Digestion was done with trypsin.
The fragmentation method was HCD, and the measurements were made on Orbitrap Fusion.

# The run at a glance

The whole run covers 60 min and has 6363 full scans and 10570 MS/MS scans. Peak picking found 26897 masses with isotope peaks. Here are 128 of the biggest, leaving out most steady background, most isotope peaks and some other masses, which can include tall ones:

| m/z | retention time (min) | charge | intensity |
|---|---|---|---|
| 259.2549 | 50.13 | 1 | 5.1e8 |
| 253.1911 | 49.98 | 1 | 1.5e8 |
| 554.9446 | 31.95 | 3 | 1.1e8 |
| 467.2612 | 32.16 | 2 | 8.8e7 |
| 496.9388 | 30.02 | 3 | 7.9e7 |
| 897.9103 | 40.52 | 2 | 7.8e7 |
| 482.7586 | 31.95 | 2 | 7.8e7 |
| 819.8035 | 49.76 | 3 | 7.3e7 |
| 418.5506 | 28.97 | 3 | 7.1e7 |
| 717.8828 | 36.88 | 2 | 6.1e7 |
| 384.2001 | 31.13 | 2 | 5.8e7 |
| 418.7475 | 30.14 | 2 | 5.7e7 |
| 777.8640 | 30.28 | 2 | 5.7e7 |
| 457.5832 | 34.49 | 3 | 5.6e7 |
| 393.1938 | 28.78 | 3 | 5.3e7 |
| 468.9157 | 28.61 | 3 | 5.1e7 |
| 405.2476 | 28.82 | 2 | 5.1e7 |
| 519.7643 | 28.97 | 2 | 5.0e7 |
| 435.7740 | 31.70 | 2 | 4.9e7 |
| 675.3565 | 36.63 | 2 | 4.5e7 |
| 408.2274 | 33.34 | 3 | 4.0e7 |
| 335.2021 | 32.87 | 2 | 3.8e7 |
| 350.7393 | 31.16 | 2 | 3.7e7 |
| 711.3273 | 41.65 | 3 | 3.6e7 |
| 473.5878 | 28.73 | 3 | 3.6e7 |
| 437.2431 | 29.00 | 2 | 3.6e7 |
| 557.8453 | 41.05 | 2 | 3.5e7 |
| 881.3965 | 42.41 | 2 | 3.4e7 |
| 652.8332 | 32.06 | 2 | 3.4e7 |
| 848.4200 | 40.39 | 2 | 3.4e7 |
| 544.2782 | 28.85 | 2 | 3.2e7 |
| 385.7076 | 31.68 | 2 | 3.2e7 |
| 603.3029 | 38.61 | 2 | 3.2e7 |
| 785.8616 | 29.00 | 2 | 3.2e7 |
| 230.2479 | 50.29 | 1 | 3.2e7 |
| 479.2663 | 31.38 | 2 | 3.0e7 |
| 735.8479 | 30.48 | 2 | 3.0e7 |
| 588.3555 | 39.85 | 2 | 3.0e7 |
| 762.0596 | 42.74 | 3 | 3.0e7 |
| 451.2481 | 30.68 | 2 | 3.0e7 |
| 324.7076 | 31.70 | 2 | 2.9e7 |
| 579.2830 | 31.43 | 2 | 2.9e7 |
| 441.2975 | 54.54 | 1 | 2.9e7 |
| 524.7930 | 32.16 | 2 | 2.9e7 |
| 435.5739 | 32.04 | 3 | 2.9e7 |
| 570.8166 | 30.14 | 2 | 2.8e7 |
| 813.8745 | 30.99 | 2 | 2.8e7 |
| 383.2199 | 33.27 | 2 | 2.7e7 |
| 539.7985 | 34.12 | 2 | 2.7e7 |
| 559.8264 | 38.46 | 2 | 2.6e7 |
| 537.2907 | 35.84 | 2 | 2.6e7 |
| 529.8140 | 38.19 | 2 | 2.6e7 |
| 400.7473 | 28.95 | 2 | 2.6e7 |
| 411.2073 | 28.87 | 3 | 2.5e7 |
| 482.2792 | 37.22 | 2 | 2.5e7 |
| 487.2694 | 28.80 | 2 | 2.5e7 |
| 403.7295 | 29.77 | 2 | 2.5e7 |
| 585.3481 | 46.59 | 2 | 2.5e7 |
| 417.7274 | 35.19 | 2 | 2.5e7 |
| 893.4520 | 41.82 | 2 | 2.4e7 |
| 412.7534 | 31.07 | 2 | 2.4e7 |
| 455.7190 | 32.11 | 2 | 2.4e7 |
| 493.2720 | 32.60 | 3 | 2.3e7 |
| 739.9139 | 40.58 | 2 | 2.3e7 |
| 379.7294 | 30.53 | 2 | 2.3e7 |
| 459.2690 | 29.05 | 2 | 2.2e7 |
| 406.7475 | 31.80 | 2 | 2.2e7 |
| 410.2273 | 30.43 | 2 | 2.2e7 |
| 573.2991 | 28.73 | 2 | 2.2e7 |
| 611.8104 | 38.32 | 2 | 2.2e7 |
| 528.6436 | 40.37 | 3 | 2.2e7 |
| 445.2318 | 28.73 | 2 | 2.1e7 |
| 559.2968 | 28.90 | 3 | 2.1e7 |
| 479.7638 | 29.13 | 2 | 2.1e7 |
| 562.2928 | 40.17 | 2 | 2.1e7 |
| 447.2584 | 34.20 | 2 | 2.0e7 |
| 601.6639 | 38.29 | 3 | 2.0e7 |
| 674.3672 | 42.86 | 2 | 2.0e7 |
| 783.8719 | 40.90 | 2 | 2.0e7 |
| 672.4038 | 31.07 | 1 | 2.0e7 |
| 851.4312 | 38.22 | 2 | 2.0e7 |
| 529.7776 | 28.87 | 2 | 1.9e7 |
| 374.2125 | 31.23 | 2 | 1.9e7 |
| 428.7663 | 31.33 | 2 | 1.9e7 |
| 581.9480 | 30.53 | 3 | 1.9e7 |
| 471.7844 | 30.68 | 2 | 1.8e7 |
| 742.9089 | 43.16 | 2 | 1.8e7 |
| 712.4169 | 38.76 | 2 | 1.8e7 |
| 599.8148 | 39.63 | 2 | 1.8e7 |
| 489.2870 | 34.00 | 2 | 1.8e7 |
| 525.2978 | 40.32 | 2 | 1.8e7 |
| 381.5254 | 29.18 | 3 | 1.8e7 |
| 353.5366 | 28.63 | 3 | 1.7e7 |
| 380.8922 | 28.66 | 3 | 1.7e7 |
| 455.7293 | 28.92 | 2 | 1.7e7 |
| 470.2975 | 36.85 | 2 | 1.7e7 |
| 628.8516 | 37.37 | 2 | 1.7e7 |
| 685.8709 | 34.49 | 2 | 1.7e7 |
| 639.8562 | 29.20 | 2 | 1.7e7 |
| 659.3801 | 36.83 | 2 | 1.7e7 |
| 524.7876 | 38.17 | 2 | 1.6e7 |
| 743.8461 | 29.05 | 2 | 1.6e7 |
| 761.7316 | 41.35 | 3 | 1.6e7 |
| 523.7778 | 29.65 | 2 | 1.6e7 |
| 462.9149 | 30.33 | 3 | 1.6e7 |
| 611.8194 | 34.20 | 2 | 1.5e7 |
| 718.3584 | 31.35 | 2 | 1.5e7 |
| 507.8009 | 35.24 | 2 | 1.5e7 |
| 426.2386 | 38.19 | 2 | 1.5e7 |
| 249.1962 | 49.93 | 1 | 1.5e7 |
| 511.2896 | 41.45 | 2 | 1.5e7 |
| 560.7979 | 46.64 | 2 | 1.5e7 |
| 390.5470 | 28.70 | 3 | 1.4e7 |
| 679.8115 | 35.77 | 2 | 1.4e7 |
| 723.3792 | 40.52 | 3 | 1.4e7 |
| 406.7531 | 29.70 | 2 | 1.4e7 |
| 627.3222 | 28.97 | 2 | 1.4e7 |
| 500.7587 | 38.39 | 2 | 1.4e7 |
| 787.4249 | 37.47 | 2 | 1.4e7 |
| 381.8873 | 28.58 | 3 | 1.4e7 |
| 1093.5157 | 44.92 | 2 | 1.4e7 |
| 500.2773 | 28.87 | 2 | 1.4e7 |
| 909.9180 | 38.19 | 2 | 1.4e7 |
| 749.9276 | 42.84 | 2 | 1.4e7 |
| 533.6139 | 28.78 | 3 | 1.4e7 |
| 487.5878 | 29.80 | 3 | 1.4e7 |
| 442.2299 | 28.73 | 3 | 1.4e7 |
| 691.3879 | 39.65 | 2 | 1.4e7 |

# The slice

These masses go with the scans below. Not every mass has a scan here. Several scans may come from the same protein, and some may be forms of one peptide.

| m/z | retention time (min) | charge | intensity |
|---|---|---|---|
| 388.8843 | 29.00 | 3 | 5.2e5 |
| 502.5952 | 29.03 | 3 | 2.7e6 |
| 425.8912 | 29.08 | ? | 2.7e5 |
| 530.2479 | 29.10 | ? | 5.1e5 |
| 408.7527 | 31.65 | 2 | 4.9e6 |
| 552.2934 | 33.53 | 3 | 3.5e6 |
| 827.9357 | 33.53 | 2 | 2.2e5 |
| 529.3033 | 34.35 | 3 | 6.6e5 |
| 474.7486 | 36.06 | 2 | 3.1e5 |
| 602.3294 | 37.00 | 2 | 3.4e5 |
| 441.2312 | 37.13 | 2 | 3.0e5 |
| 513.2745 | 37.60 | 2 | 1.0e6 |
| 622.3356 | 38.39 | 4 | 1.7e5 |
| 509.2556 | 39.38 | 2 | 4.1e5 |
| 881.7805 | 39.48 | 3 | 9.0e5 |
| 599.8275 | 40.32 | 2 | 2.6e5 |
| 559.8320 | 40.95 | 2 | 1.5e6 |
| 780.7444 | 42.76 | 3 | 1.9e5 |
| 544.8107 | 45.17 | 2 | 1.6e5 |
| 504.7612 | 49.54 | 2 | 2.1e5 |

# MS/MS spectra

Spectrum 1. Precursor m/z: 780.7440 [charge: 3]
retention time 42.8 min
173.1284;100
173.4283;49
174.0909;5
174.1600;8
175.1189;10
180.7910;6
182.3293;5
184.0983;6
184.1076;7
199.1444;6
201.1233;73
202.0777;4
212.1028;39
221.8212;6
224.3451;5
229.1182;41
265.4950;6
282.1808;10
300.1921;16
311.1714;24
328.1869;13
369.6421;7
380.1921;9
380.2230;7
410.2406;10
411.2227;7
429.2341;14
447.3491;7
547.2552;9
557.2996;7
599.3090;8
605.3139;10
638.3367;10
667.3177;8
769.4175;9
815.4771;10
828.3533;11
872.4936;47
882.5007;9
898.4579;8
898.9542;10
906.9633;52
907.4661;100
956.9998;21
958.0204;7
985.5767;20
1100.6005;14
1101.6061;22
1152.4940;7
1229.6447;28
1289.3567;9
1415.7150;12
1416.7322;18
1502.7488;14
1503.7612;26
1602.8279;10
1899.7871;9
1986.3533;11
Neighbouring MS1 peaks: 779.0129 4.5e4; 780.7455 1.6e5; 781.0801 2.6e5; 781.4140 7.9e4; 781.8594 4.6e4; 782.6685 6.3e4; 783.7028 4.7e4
Fragment annotation: 175.1189 is y1; 815.4771 is y7; 872.4936 is y8; 985.5767 is y9; 1100.6005 is y10; 1229.6447 is y11; 1415.7150 is y12; 1502.7488 is y13; 906.9633 is y16(2+); 201.1233 is b2; 300.1921 is b3; 429.2341 is b4; 898.4579 is y16-NH3(2+); 282.1808 is b3-H2O; 411.2227 is b4-H2O; 173.1284 is a2; 184.1076 is int PN-CO; 199.1444 is int VV; 212.1028 is int PN; 229.1182 is int VE; 311.1714 is int VPN; 328.1869 is int VVE; 410.2406 is int VPNV; 898.9542 is y16-NH3(2+)+i; 907.4661 is y16(2+)+i
Candidate sequences:
  TVVEVPNVSWEDIGGLENVKR (very strong, 99%)

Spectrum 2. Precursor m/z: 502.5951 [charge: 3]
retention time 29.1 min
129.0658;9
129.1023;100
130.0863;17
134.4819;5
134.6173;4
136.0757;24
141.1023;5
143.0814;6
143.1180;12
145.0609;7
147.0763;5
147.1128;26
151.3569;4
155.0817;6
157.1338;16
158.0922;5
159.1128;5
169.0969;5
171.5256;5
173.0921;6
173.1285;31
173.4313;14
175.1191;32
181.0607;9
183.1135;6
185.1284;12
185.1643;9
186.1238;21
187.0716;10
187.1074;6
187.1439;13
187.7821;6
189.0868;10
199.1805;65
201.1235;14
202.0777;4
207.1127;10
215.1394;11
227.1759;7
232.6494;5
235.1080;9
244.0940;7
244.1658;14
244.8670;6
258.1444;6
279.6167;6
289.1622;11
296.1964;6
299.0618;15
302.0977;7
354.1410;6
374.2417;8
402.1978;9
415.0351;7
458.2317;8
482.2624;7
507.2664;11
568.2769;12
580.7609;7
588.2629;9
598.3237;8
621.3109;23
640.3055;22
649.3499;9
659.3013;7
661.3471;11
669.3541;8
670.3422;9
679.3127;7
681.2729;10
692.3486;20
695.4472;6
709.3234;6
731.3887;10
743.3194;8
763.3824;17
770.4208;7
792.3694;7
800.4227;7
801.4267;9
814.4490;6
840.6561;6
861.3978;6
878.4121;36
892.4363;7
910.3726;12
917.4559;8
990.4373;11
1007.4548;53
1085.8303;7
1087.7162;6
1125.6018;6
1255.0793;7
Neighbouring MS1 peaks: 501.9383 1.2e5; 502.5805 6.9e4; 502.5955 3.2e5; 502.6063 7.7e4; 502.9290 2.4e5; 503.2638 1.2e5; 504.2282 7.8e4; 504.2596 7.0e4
Fragment annotation: 175.1191 is y1; 507.2664 is y4; 621.3109 is y5; 692.3486 is y6; 763.3824 is y7; 878.4121 is y8; 1007.4548 is y9; 568.2769 is y10(2+); 640.3055 is y12(2+); 227.1759 is b2; 158.0922 is y1-NH3; 990.4373 is y9-NH3; 296.1964 is b3-H2O; 199.1805 is a2; 258.1444 is int ISG; 402.1978 is int SGKE
Candidate sequences:
  LISGKEDAANNFAR (very strong, 99%)

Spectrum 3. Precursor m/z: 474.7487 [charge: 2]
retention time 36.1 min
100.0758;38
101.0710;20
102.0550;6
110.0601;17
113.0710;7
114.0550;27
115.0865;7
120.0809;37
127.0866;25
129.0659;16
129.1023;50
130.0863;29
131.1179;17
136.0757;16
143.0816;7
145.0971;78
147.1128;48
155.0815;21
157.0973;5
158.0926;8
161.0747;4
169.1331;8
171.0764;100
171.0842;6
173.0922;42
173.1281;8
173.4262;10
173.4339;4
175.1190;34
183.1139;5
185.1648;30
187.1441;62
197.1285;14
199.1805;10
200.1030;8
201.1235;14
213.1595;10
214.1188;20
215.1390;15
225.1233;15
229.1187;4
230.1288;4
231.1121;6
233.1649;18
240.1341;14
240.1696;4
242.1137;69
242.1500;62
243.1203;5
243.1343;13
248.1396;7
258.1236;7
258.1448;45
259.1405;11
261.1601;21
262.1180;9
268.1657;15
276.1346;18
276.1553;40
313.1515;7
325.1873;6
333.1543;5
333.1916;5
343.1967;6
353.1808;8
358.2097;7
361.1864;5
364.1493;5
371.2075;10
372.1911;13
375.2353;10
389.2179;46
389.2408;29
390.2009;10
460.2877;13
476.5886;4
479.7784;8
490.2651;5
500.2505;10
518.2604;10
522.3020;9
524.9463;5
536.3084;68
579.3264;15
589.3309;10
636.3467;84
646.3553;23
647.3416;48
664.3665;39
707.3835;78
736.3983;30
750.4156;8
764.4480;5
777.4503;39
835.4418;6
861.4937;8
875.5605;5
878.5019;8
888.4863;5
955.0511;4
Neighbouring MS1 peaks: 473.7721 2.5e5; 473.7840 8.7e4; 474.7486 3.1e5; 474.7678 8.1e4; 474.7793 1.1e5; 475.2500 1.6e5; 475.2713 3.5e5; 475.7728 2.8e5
Fragment annotation: 175.1190 is y1; 375.2353 is y3; 522.3020 is y4; 579.3264 is y5; 636.3467 is y6; 707.3835 is y7; 835.4418 is y9; 114.0550 is b1; 171.0764 is b2; 242.1137 is b3; 313.1515 is b4; 158.0926 is y1-NH3; 259.1405 is y2-NH3; 358.2097 is y3-NH3; 143.0816 is a2; 214.1188 is a3; 200.1030 is int GAA; 262.1180 is int GGF; 333.1543 is int AGGF; 361.1864 is int GGFV; 120.0809 is immonium F
Candidate sequences:
  [Acetyl]-AGAAGGFVTR (very strong, 99%)

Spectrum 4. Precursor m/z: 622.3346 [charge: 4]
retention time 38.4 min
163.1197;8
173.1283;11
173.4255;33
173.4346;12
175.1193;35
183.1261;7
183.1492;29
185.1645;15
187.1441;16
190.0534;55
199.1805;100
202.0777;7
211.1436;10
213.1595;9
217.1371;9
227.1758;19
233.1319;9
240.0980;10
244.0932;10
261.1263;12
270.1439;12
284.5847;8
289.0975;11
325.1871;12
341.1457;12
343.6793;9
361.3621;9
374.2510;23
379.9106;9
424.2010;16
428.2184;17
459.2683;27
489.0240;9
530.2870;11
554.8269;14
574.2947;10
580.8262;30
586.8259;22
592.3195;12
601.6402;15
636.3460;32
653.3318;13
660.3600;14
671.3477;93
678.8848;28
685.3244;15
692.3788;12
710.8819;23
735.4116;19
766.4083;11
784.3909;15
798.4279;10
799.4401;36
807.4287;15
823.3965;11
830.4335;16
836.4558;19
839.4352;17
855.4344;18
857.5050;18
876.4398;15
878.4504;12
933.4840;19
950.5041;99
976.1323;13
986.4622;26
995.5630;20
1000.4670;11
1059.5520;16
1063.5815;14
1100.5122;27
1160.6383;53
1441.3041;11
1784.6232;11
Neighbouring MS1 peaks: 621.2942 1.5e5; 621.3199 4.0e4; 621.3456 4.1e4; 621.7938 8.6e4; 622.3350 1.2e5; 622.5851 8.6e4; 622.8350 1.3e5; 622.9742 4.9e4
Fragment annotation: 175.1193 is y1; 374.2510 is y3; 636.3460 is y5; 735.4116 is y6; 836.4558 is y7; 950.5041 is y8; 1063.5815 is y9; 1160.6383 is y10; 580.8262 is y10(2+); 227.1758 is b2; 933.4840 is y8-NH3; 766.4083 is b8-NH3; 199.1805 is a2; 244.0932 is int GDA; 325.1871 is int NPI
Candidate sequences:
  LIGDAAKNQVAMNPINTVFDAKR (strong, 90%)

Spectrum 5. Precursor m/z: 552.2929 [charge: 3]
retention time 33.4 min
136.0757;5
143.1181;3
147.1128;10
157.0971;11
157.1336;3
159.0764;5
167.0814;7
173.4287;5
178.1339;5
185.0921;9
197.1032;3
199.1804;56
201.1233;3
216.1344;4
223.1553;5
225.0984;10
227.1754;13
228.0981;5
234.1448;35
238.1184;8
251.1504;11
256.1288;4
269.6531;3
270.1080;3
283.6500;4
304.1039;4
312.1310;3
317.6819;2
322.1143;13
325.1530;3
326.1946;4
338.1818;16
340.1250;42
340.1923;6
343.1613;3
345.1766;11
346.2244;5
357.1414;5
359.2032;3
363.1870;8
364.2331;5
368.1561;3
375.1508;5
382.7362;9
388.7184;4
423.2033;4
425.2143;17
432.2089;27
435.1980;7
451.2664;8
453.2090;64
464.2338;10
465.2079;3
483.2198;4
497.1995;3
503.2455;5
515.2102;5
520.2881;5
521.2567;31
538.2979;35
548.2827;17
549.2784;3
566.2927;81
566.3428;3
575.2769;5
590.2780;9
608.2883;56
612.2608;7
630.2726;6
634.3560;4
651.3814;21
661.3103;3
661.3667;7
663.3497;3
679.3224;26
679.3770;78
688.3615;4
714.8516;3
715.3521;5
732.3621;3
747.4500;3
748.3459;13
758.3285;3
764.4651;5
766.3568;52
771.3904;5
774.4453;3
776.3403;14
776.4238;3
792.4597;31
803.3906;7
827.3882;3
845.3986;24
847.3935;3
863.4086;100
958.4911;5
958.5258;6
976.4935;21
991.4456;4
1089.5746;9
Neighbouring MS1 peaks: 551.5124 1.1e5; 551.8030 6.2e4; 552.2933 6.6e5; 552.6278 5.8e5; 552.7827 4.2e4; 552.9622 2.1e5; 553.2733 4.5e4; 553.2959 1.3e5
Fragment annotation: 147.1128 is y1; 234.1448 is y2; 363.1870 is y3; 521.2567 is y5; 976.4935 is y10; 1089.5746 is y11; 714.8516 is y14(2+); 771.3904 is y15(2+); 227.1754 is b2; 566.2927 is b5; 283.6500 is b5(2+); 679.3770 is b6; 340.1923 is b6(2+); 216.1344 is y2-H2O; 345.1766 is y3-H2O; 432.2089 is y4-H2O; 503.2455 is y5-H2O; 958.4911 is y10-H2O; 548.2827 is b5-H2O; 661.3667 is b6-H2O; 199.1804 is a2; 538.2979 is a5; 651.3814 is a6; 238.1184 is int PSA-H2O; 256.1288 is int PSA; 322.1143 is int DSH-H2O; 338.1818 is int SHL; 340.1250 is int DSH; 375.1508 is int ASES; 453.2090 is int LDSH
Candidate sequences:
  LLDSHLVPSATASESK (strong, 95%)

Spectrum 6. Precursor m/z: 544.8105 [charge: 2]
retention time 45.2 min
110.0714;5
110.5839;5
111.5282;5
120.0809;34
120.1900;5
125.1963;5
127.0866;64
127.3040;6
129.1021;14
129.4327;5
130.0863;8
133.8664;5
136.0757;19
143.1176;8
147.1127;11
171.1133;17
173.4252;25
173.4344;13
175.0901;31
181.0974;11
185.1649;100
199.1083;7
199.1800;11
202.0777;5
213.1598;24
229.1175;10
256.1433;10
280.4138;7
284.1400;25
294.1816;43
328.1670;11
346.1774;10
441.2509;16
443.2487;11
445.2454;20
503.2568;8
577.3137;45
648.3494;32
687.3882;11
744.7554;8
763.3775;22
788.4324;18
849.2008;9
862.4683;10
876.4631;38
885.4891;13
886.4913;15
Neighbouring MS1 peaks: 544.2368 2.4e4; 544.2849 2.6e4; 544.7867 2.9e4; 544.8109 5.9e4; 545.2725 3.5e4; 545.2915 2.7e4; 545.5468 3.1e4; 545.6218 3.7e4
Fragment annotation: 147.1127 is y1; 294.1816 is y2; 577.3137 is y4; 648.3494 is y5; 763.3775 is y6; 876.4631 is y7; 213.1598 is b2; 129.1021 is y1-H2O; 130.0863 is y1-NH3; 185.1649 is a2; 229.1175 is int LD; 256.1433 is int PW-CO; 284.1400 is int PW; 120.0809 is immonium F
Candidate sequences:
  LVLDAPWFK (very strong, 98%)

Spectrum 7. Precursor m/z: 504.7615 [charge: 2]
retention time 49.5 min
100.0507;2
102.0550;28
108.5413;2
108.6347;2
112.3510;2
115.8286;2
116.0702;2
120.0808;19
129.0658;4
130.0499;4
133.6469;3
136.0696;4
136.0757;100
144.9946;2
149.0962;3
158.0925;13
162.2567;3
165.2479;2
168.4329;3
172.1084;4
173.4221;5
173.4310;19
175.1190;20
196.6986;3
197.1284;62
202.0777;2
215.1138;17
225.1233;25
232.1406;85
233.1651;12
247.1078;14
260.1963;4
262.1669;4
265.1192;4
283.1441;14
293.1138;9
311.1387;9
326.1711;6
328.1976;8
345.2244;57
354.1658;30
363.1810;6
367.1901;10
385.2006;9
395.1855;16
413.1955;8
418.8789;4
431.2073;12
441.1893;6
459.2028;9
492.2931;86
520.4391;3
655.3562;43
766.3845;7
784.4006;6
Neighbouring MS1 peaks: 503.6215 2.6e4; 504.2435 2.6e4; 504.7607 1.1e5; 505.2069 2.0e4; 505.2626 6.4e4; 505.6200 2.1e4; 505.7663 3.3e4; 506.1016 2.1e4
Fragment annotation: 175.1190 is y1; 232.1406 is y2; 345.2244 is y3; 492.2931 is y4; 655.3562 is y5; 784.4006 is y6; 225.1233 is b2; 354.1658 is b3; 158.0925 is y1-NH3; 215.1138 is y2-NH3; 328.1976 is y3-NH3; 766.3845 is y6-H2O; 197.1284 is a2; 326.1711 is a3; 265.1192 is int EY-CO; 283.1441 is int YF-CO; 293.1138 is int EY; 311.1387 is int YF; 102.0550 is immonium E; 120.0808 is immonium F; 136.0757 is immonium Y
Candidate sequences:
  [Gln->pyro-Glu]-QLEYFIGR (very strong, 99%)

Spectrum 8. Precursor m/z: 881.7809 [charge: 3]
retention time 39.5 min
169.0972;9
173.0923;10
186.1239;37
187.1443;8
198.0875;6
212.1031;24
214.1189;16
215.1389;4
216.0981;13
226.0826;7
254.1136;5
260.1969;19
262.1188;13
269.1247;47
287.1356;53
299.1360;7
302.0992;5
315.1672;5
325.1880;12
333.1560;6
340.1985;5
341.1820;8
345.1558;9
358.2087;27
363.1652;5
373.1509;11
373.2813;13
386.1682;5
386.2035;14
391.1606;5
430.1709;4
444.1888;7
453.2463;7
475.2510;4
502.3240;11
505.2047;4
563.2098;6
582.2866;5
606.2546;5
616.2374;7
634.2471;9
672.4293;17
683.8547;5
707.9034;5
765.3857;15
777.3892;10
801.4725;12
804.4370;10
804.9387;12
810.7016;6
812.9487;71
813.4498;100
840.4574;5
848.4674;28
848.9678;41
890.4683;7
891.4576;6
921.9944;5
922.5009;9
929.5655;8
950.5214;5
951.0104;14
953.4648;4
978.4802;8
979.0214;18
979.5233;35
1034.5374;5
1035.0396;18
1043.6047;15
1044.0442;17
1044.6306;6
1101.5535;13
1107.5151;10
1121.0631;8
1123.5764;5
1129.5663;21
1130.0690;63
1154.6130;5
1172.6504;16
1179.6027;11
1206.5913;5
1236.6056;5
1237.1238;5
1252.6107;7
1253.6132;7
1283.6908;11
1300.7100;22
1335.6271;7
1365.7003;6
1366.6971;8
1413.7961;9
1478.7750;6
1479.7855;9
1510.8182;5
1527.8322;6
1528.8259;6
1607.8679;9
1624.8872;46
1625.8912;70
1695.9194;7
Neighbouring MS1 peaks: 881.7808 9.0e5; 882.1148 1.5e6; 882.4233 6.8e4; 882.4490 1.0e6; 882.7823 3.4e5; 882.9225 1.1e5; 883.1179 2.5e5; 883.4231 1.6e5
Fragment annotation: 260.1969 is y2; 373.2813 is y3; 187.1443 is y3(2+); 502.3240 is y4; 672.4293 is y6; 801.4725 is y7; 929.5655 is y8; 1043.6047 is y9; 1172.6504 is y10; 1300.7100 is y11; 1413.7961 is y12; 1527.8322 is y13; 1624.8872 is y14; 812.9487 is y14(2+); 1695.9194 is y15; 848.4674 is y15(2+); 921.9944 is y16(2+); 950.5214 is y17(2+); 979.0214 is y18(2+); 1129.5663 is y21(2+); 173.0923 is b2; 287.1356 is b3; 386.2035 is b4; 1283.6908 is y11-NH3; 1510.8182 is y13-NH3; 1607.8679 is y14-NH3; 804.4370 is y14-NH3(2+); 1034.5374 is y19-H2O(2+); 1035.0396 is y19-NH3(2+); 1121.0631 is y21-NH3(2+); 269.1247 is b3-H2O; 358.2087 is a4; 262.1188 is int GGF; 302.0992 is int GDE; 315.1672 is int TNV; 325.1880 is int PNI; 333.1560 is int GGFA; 386.1682 is int NVGD; 391.1606 is int EGGF; 453.2463 is int PNIQ; 582.2866 is int PNIQE; 804.9387 is y14-NH3(2+)+i; 813.4498 is y14(2+)+i; 848.9678 is y15(2+)+i; 922.5009 is y16(2+)+i; 979.5233 is y18(2+)+i; 1528.8259 is y13+i; 1625.8912 is y14+i
Candidate sequences:
  ATNVGDEGGFAPNIQENKEGLELLK (very strong, 99%)

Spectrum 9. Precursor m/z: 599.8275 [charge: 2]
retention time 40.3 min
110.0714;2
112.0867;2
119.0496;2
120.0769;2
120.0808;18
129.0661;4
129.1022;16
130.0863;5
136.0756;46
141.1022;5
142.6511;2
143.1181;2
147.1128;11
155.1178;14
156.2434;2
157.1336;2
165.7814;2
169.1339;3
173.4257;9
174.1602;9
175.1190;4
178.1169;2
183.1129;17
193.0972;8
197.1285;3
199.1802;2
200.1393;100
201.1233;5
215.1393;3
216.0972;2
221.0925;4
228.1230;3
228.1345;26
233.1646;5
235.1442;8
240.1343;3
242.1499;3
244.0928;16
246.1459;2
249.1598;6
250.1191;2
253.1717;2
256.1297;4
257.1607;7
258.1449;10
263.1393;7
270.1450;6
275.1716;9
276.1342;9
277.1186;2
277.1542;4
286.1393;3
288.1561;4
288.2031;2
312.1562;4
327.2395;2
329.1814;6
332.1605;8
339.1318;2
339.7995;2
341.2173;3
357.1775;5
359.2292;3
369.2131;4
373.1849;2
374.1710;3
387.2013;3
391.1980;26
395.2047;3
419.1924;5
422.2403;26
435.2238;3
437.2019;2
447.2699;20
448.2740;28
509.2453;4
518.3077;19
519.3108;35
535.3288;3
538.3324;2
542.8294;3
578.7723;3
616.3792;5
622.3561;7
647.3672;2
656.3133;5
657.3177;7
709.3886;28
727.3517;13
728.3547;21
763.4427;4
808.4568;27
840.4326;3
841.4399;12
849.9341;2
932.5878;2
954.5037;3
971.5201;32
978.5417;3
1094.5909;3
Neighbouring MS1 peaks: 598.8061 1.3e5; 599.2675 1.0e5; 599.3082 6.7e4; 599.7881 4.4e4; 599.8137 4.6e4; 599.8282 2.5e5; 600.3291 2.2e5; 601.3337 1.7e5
Fragment annotation: 147.1128 is y1; 275.1716 is y2; 422.2403 is y3; 535.3288 is y4; 622.3561 is y5; 709.3886 is y6; 808.4568 is y7; 971.5201 is y8; 228.1345 is b2; 391.1980 is b3; 129.1022 is y1-H2O; 130.0863 is y1-NH3; 257.1607 is y2-H2O; 258.1449 is y2-NH3; 373.1849 is b3-H2O; 374.1710 is b3-NH3; 200.1393 is a2; 183.1129 is int SI-H2O; 201.1233 is int SI; 235.1442 is int YV-CO; 249.1598 is int LY-CO; 263.1393 is int YV; 270.1450 is int SSI-H2O; 276.1342 is int FQ; 277.1542 is int LY; 288.1561 is int SSI; 435.2238 is int SSIF; 437.2019 is int YVSS; 120.0808 is immonium F; 136.0756 is immonium Y
Candidate sequences:
  NLYVSSIFQK (very strong, 99%)
Probably co-isolated: AGDLLAFNYGR (2+, m/z 598.81): 129.0661 is b2; 175.1190 is y1; 244.0928 is b3; 357.1775 is b4; 395.2047 is y3; 509.2453 is y4; 656.3133 is y5; 727.3517 is y6; 840.4326 is y7

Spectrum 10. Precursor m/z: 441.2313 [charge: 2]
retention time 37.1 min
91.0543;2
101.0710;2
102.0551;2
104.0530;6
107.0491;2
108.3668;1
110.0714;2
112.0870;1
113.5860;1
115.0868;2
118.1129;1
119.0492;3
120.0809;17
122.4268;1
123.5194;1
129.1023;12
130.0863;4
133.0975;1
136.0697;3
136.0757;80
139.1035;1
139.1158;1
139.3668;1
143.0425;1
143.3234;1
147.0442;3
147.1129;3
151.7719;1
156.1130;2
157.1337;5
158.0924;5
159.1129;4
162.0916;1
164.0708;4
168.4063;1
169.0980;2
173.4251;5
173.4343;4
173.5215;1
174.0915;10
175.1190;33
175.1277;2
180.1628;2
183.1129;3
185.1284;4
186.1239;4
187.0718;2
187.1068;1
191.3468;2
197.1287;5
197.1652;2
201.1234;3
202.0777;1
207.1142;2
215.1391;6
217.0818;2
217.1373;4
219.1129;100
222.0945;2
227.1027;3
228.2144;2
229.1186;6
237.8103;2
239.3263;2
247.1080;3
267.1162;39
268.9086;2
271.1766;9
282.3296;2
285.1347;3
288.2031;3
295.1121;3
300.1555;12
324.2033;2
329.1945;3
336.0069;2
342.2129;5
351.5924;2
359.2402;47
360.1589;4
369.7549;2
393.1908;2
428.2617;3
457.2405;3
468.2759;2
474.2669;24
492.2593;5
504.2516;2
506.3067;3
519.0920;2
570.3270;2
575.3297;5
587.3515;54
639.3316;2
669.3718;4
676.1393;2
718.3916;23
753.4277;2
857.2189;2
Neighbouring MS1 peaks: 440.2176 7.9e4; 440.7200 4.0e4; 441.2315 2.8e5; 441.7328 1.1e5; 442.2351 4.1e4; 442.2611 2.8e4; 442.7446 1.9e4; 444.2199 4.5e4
Fragment annotation: 175.1190 is y1; 288.2031 is y2; 359.2402 is y3; 474.2669 is y4; 587.3515 is y5; 718.3916 is y6; 295.1121 is b2; 158.0924 is y1-NH3; 271.1766 is y2-NH3; 342.2129 is y3-NH3; 457.2405 is y4-NH3; 570.3270 is y5-NH3; 267.1162 is a2; 157.1337 is int AL-CO; 185.1284 is int AL; 187.0718 is int DA; 201.1234 is int LD-CO; 229.1186 is int LD; 300.1555 is int LDA; 360.1589 is int MLD; 104.0530 is immonium M; 112.0870 is immonium R-NH3; 136.0757 is immonium Y
Candidate sequences:
  YMLDALR (very strong, 99%)

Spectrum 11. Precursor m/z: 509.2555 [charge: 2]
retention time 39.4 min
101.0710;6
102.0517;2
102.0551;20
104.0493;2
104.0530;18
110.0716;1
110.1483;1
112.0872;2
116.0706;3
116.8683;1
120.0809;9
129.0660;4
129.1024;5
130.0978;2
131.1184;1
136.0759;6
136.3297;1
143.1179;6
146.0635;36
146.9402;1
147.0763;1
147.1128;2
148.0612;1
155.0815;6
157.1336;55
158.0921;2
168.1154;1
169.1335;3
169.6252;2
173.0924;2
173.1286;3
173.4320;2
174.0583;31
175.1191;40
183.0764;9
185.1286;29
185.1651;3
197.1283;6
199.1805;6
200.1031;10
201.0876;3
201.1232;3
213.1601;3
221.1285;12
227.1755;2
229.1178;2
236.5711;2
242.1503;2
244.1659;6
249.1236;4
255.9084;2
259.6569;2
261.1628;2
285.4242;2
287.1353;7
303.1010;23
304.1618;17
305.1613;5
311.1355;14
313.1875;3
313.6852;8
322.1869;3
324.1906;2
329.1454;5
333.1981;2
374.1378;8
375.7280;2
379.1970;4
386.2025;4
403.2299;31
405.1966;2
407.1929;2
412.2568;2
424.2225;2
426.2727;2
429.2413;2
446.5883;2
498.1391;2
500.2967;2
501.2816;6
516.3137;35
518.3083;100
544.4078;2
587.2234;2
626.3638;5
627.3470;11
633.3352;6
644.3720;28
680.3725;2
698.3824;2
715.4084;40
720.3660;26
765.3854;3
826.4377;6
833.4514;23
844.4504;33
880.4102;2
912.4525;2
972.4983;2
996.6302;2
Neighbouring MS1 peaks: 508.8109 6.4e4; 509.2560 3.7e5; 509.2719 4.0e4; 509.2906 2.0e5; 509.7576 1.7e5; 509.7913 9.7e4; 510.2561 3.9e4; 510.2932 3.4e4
Fragment annotation: 175.1191 is y1; 304.1618 is y2; 403.2299 is y3; 516.3137 is y4; 644.3720 is y5; 715.4084 is y6; 844.4504 is y7; 174.0583 is b1; 303.1010 is b2; 374.1378 is b3; 158.0921 is y1-NH3; 287.1353 is y2-NH3; 386.2025 is y3-NH3; 626.3638 is y5-H2O; 627.3470 is y5-NH3; 313.6852 is y5-H2O(2+); 698.3824 is y6-NH3; 826.4377 is y7-H2O; 146.0635 is a1; 173.0924 is int EA-CO; 183.0764 is int EA-H2O; 185.1651 is int LV-CO; 200.1031 is int AQ; 201.0876 is int EA; 201.1232 is int VE-CO; 213.1601 is int LV; 229.1178 is int VE; 242.1503 is int QL; 311.1355 is int EAQ-H2O; 313.1875 is int AQL; 329.1454 is int EAQ; 412.2568 is int AQLV; 101.0710 is immonium Q; 102.0551 is immonium E; 104.0530 is immonium M; 112.0872 is immonium R-NH3
Candidate sequences:
  [Acetyl]-MEAQLVER (very strong, 99%)

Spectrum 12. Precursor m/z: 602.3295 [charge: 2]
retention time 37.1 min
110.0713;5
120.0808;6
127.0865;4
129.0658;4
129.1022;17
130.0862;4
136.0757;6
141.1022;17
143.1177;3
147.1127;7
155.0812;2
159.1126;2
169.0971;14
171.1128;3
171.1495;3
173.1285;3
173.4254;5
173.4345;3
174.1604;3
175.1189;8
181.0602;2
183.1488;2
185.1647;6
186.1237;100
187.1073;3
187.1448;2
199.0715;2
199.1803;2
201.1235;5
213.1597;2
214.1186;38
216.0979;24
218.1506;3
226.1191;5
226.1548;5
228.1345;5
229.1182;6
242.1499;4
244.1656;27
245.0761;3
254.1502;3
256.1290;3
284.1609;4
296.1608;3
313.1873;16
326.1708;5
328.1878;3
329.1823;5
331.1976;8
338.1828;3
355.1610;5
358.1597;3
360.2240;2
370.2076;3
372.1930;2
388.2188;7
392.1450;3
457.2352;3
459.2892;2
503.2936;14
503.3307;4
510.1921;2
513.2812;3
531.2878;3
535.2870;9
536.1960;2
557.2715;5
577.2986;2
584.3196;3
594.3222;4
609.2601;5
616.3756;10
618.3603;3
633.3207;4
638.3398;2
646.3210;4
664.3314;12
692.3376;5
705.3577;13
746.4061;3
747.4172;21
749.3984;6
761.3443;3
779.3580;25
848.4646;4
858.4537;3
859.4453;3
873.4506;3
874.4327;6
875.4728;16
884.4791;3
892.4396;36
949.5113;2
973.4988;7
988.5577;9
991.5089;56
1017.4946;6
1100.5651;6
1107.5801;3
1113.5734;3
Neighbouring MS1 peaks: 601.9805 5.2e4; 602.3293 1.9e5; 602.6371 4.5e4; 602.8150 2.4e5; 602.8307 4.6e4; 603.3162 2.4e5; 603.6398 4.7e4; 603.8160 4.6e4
Fragment annotation: 175.1189 is y1; 503.2936 is y5; 616.3756 is y6; 747.4172 is y7; 875.4728 is y8; 988.5577 is y9; 216.0979 is b2; 329.1823 is b3; 457.2352 is b4; 858.4537 is y8-NH3; 199.0715 is b2-NH3
Candidate sequences:
  TNIQMIGALSR (strong, 90%)
Probably co-isolated: NVVLDEFGSPK (2+, m/z 602.82): 147.1127 is y1; 214.1186 is b2; 244.1656 is y2; 313.1873 is b3; 331.1976 is y3; 388.2188 is y4; 535.2870 is y5; 664.3314 is y6; 779.3580 is y7; 874.4327 is b8; 892.4396 is y8; 991.5089 is y9

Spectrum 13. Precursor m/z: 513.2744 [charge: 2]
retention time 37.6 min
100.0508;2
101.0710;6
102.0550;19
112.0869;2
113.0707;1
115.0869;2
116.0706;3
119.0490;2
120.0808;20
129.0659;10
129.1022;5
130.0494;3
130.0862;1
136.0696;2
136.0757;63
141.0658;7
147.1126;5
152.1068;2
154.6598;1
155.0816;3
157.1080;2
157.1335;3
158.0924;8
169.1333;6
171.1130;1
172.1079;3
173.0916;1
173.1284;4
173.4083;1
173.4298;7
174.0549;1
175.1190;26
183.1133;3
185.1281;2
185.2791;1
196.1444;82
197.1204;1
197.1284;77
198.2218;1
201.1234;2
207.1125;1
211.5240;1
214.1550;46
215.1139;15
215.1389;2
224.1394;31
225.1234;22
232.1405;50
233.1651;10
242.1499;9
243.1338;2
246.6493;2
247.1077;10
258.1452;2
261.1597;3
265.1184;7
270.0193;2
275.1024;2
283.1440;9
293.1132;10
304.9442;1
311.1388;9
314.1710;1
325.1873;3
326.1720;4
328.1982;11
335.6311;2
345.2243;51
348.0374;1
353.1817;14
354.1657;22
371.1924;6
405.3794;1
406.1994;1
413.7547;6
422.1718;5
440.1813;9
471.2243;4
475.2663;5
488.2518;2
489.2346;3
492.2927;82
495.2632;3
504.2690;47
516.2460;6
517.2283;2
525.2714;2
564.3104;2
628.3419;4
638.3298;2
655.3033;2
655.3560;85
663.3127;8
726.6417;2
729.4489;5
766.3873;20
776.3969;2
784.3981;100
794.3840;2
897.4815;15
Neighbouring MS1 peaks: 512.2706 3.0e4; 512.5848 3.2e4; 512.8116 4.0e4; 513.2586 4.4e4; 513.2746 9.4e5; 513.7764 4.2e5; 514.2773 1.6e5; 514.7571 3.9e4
Relative to scan 7, this peptide measures about 17.03 Da heavier. Shared peaks include that scan's y1, y2, y3, y4, y5 and y6. Moved by the same mass: that scan's b2 to 242.1499, b3 to 371.1924.
Fragment annotation: 175.1190 is y1; 232.1405 is y2; 345.2243 is y3; 492.2927 is y4; 246.6493 is y4(2+); 655.3560 is y5; 784.3981 is y6; 897.4815 is y7; 242.1499 is b2; 371.1924 is b3; 157.1080 is y1-H2O; 158.0924 is y1-NH3; 215.1139 is y2-NH3; 328.1982 is y3-NH3; 475.2663 is y4-NH3; 638.3298 is y5-NH3; 766.3873 is y6-H2O; 224.1394 is b2-H2O; 225.1234 is b2-NH3; 353.1817 is b3-H2O; 354.1657 is b3-NH3; 516.2460 is b4-H2O; 517.2283 is b4-NH3; 663.3127 is b5-H2O; 776.3969 is b6-H2O; 101.0710 is a1; 214.1550 is a2; 504.2690 is p-H2O(2+); 171.1130 is int IG; 215.1389 is int LE-CO; 233.1651 is int FI-CO; 243.1338 is int LE; 261.1597 is int FI; 265.1184 is int EY-CO; 275.1024 is int EY-H2O; 283.1440 is int YF-CO; 293.1132 is int EY; 311.1388 is int YF; 406.1994 is int LEY; 422.1718 is int EYF-H2O; 440.1813 is int EYF; 102.0550 is immonium E; 112.0869 is immonium R-NH3; 120.0808 is immonium F; 136.0757 is immonium Y
Candidate sequences:
  QLEYFIGR (very strong, 99%)

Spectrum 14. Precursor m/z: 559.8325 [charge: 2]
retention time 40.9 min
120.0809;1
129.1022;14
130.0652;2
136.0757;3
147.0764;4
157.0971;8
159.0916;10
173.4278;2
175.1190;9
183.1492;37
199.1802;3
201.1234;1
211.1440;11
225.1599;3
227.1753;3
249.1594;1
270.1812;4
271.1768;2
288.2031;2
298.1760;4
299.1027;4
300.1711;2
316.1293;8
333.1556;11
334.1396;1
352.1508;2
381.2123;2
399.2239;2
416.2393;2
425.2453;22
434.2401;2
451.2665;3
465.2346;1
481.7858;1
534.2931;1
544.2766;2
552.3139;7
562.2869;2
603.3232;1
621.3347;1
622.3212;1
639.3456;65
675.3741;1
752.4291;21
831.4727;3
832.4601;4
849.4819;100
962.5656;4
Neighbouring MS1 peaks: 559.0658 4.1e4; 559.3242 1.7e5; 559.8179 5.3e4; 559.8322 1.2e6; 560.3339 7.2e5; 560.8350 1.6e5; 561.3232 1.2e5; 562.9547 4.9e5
Fragment annotation: 175.1190 is y1; 288.2031 is y2; 451.2665 is y3; 552.3139 is y4; 639.3456 is y5; 752.4291 is y6; 849.4819 is y7; 425.2453 is y7(2+); 962.5656 is y8; 481.7858 is y8(2+); 157.0971 is b2; 270.1812 is b3; 271.1768 is y2-NH3; 434.2401 is y3-NH3; 621.3347 is y5-H2O; 622.3212 is y5-NH3; 832.4601 is y7-NH3; 416.2393 is y7-H2O(2+); 129.1022 is a2; 183.1492 is int IP-CO; 201.1234 is int IS; 211.1440 is int IP; 298.1760 is int PIS; 334.1396 is int STY-H2O; 352.1508 is int STY; 399.2239 is int PIST; 465.2346 is int ISTY; 562.2869 is int PISTY; 675.3741 is int PISTYL; 136.0757 is immonium Y
Candidate sequences:
  GVIPISTYLR (very strong, 99%)

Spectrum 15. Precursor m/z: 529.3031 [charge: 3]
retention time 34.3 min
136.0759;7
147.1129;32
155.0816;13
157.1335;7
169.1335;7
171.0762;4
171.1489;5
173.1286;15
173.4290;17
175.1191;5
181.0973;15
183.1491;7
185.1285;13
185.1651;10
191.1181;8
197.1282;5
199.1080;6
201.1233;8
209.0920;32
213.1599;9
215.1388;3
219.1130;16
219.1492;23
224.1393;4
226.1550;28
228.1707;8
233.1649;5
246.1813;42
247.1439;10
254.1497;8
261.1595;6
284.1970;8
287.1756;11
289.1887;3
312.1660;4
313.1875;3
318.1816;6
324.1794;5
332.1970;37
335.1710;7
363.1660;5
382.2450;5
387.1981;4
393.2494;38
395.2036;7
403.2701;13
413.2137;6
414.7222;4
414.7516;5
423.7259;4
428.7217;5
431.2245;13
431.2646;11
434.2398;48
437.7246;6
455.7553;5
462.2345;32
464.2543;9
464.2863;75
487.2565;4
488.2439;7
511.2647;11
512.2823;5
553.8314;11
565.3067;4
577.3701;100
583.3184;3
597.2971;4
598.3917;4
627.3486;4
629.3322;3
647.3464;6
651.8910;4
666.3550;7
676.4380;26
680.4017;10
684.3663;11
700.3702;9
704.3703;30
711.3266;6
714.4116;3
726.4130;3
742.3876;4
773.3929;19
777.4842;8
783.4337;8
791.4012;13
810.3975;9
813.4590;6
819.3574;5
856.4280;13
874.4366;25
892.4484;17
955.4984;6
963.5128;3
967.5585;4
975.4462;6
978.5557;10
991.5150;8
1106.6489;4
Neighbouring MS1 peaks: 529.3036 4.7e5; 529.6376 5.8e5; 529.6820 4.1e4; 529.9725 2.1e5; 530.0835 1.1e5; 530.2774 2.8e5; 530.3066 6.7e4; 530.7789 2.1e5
Fragment annotation: 147.1129 is y1; 246.1813 is y2; 393.2494 is y3; 197.1282 is y3(2+); 464.2863 is y4; 577.3701 is y5; 289.1887 is y5(2+); 676.4380 is y6; 777.4842 is y7; 978.5557 is y10; 1106.6489 is y11; 553.8314 is y11(2+); 651.8910 is y13(2+); 680.4017 is y14(2+); 228.1707 is y2-H2O; 209.0920 is b2-H2O; 363.1660 is b4-H2O; 462.2345 is b5-H2O; 647.3464 is b7-H2O; 324.1794 is b7-H2O(2+); 704.3703 is b8-H2O; 791.4012 is b9-H2O; 892.4484 is b10-H2O; 991.5150 is b11-H2O; 199.1080 is a2; 155.0816 is int PG; 157.1335 is int IA-CO; 173.1286 is int TV-CO; 185.1285 is int IA; 185.1651 is int VI-CO; 191.1181 is int AF-CO; 201.1233 is int TV; 213.1599 is int VI; 219.1130 is int AF; 219.1492 is int FV-CO; 247.1439 is int FV; 254.1497 is int GPV; 284.1970 is int VIA; 318.1816 is int AFV; 332.1970 is int IAF; 382.2450 is int GPVK; 431.2646 is int VIAF
Candidate sequences:
  EPGPVKGGSTVIAFVK (very strong, 99%)

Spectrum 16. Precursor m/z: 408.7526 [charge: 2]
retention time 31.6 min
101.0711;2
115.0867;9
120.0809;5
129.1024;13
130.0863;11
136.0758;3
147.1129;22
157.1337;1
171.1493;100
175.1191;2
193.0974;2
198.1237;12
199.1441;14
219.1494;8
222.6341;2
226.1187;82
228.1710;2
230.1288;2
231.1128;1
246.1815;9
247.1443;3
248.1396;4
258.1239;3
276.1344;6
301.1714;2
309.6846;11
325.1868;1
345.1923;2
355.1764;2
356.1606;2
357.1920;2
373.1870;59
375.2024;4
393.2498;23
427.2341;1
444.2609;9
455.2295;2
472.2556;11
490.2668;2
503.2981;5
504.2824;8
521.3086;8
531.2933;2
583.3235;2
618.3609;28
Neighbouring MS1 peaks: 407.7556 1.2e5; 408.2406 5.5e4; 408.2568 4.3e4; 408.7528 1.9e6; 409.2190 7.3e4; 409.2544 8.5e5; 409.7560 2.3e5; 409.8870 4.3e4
Fragment annotation: 147.1129 is y1; 246.1815 is y2; 393.2498 is y3; 521.3086 is y4; 618.3609 is y5; 309.6846 is y5(2+); 199.1441 is b2; 129.1024 is y1-H2O; 130.0863 is y1-NH3; 228.1710 is y2-H2O; 503.2981 is y4-H2O; 504.2824 is y4-NH3; 301.1714 is y5-NH3(2+); 171.1493 is a2; 198.1237 is int PQ-CO; 219.1494 is int FV-CO; 226.1187 is int PQ; 247.1443 is int FV; 248.1396 is int QF-CO; 276.1344 is int QF; 325.1868 is int VPQ; 373.1870 is int PQF; 375.2024 is int QFV; 472.2556 is int VPQF; 101.0711 is immonium Q; 120.0809 is immonium F
Candidate sequences:
  VVPQFVK (strong, 90%)

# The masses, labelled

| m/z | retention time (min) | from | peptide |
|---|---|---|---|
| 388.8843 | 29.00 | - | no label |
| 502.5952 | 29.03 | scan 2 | LISGKEDAANNFAR |
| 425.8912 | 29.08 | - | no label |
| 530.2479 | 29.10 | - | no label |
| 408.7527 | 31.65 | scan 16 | VVPQFVK |
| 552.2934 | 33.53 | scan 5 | LLDSHLVPSATASESK |
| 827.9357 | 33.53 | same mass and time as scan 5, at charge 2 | LLDSHLVPSATASESK |
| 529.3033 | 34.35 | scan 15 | EPGPVKGGSTVIAFVK |
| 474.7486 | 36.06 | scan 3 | [Acetyl]-AGAAGGFVTR |
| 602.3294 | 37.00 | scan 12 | TNIQMIGALSR |
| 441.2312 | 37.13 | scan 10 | YMLDALR |
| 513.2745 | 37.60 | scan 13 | QLEYFIGR |
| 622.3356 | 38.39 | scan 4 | LIGDAAKNQVAMNPINTVFDAKR |
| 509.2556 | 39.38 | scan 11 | [Acetyl]-MEAQLVER |
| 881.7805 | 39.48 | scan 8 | ATNVGDEGGFAPNIQENKEGLELLK |
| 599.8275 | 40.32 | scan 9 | NLYVSSIFQK |
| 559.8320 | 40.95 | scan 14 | GVIPISTYLR |
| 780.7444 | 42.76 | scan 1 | TVVEVPNVSWEDIGGLENVKR |
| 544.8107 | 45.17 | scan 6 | LVLDAPWFK |
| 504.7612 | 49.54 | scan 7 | [Gln->pyro-Glu]-QLEYFIGR |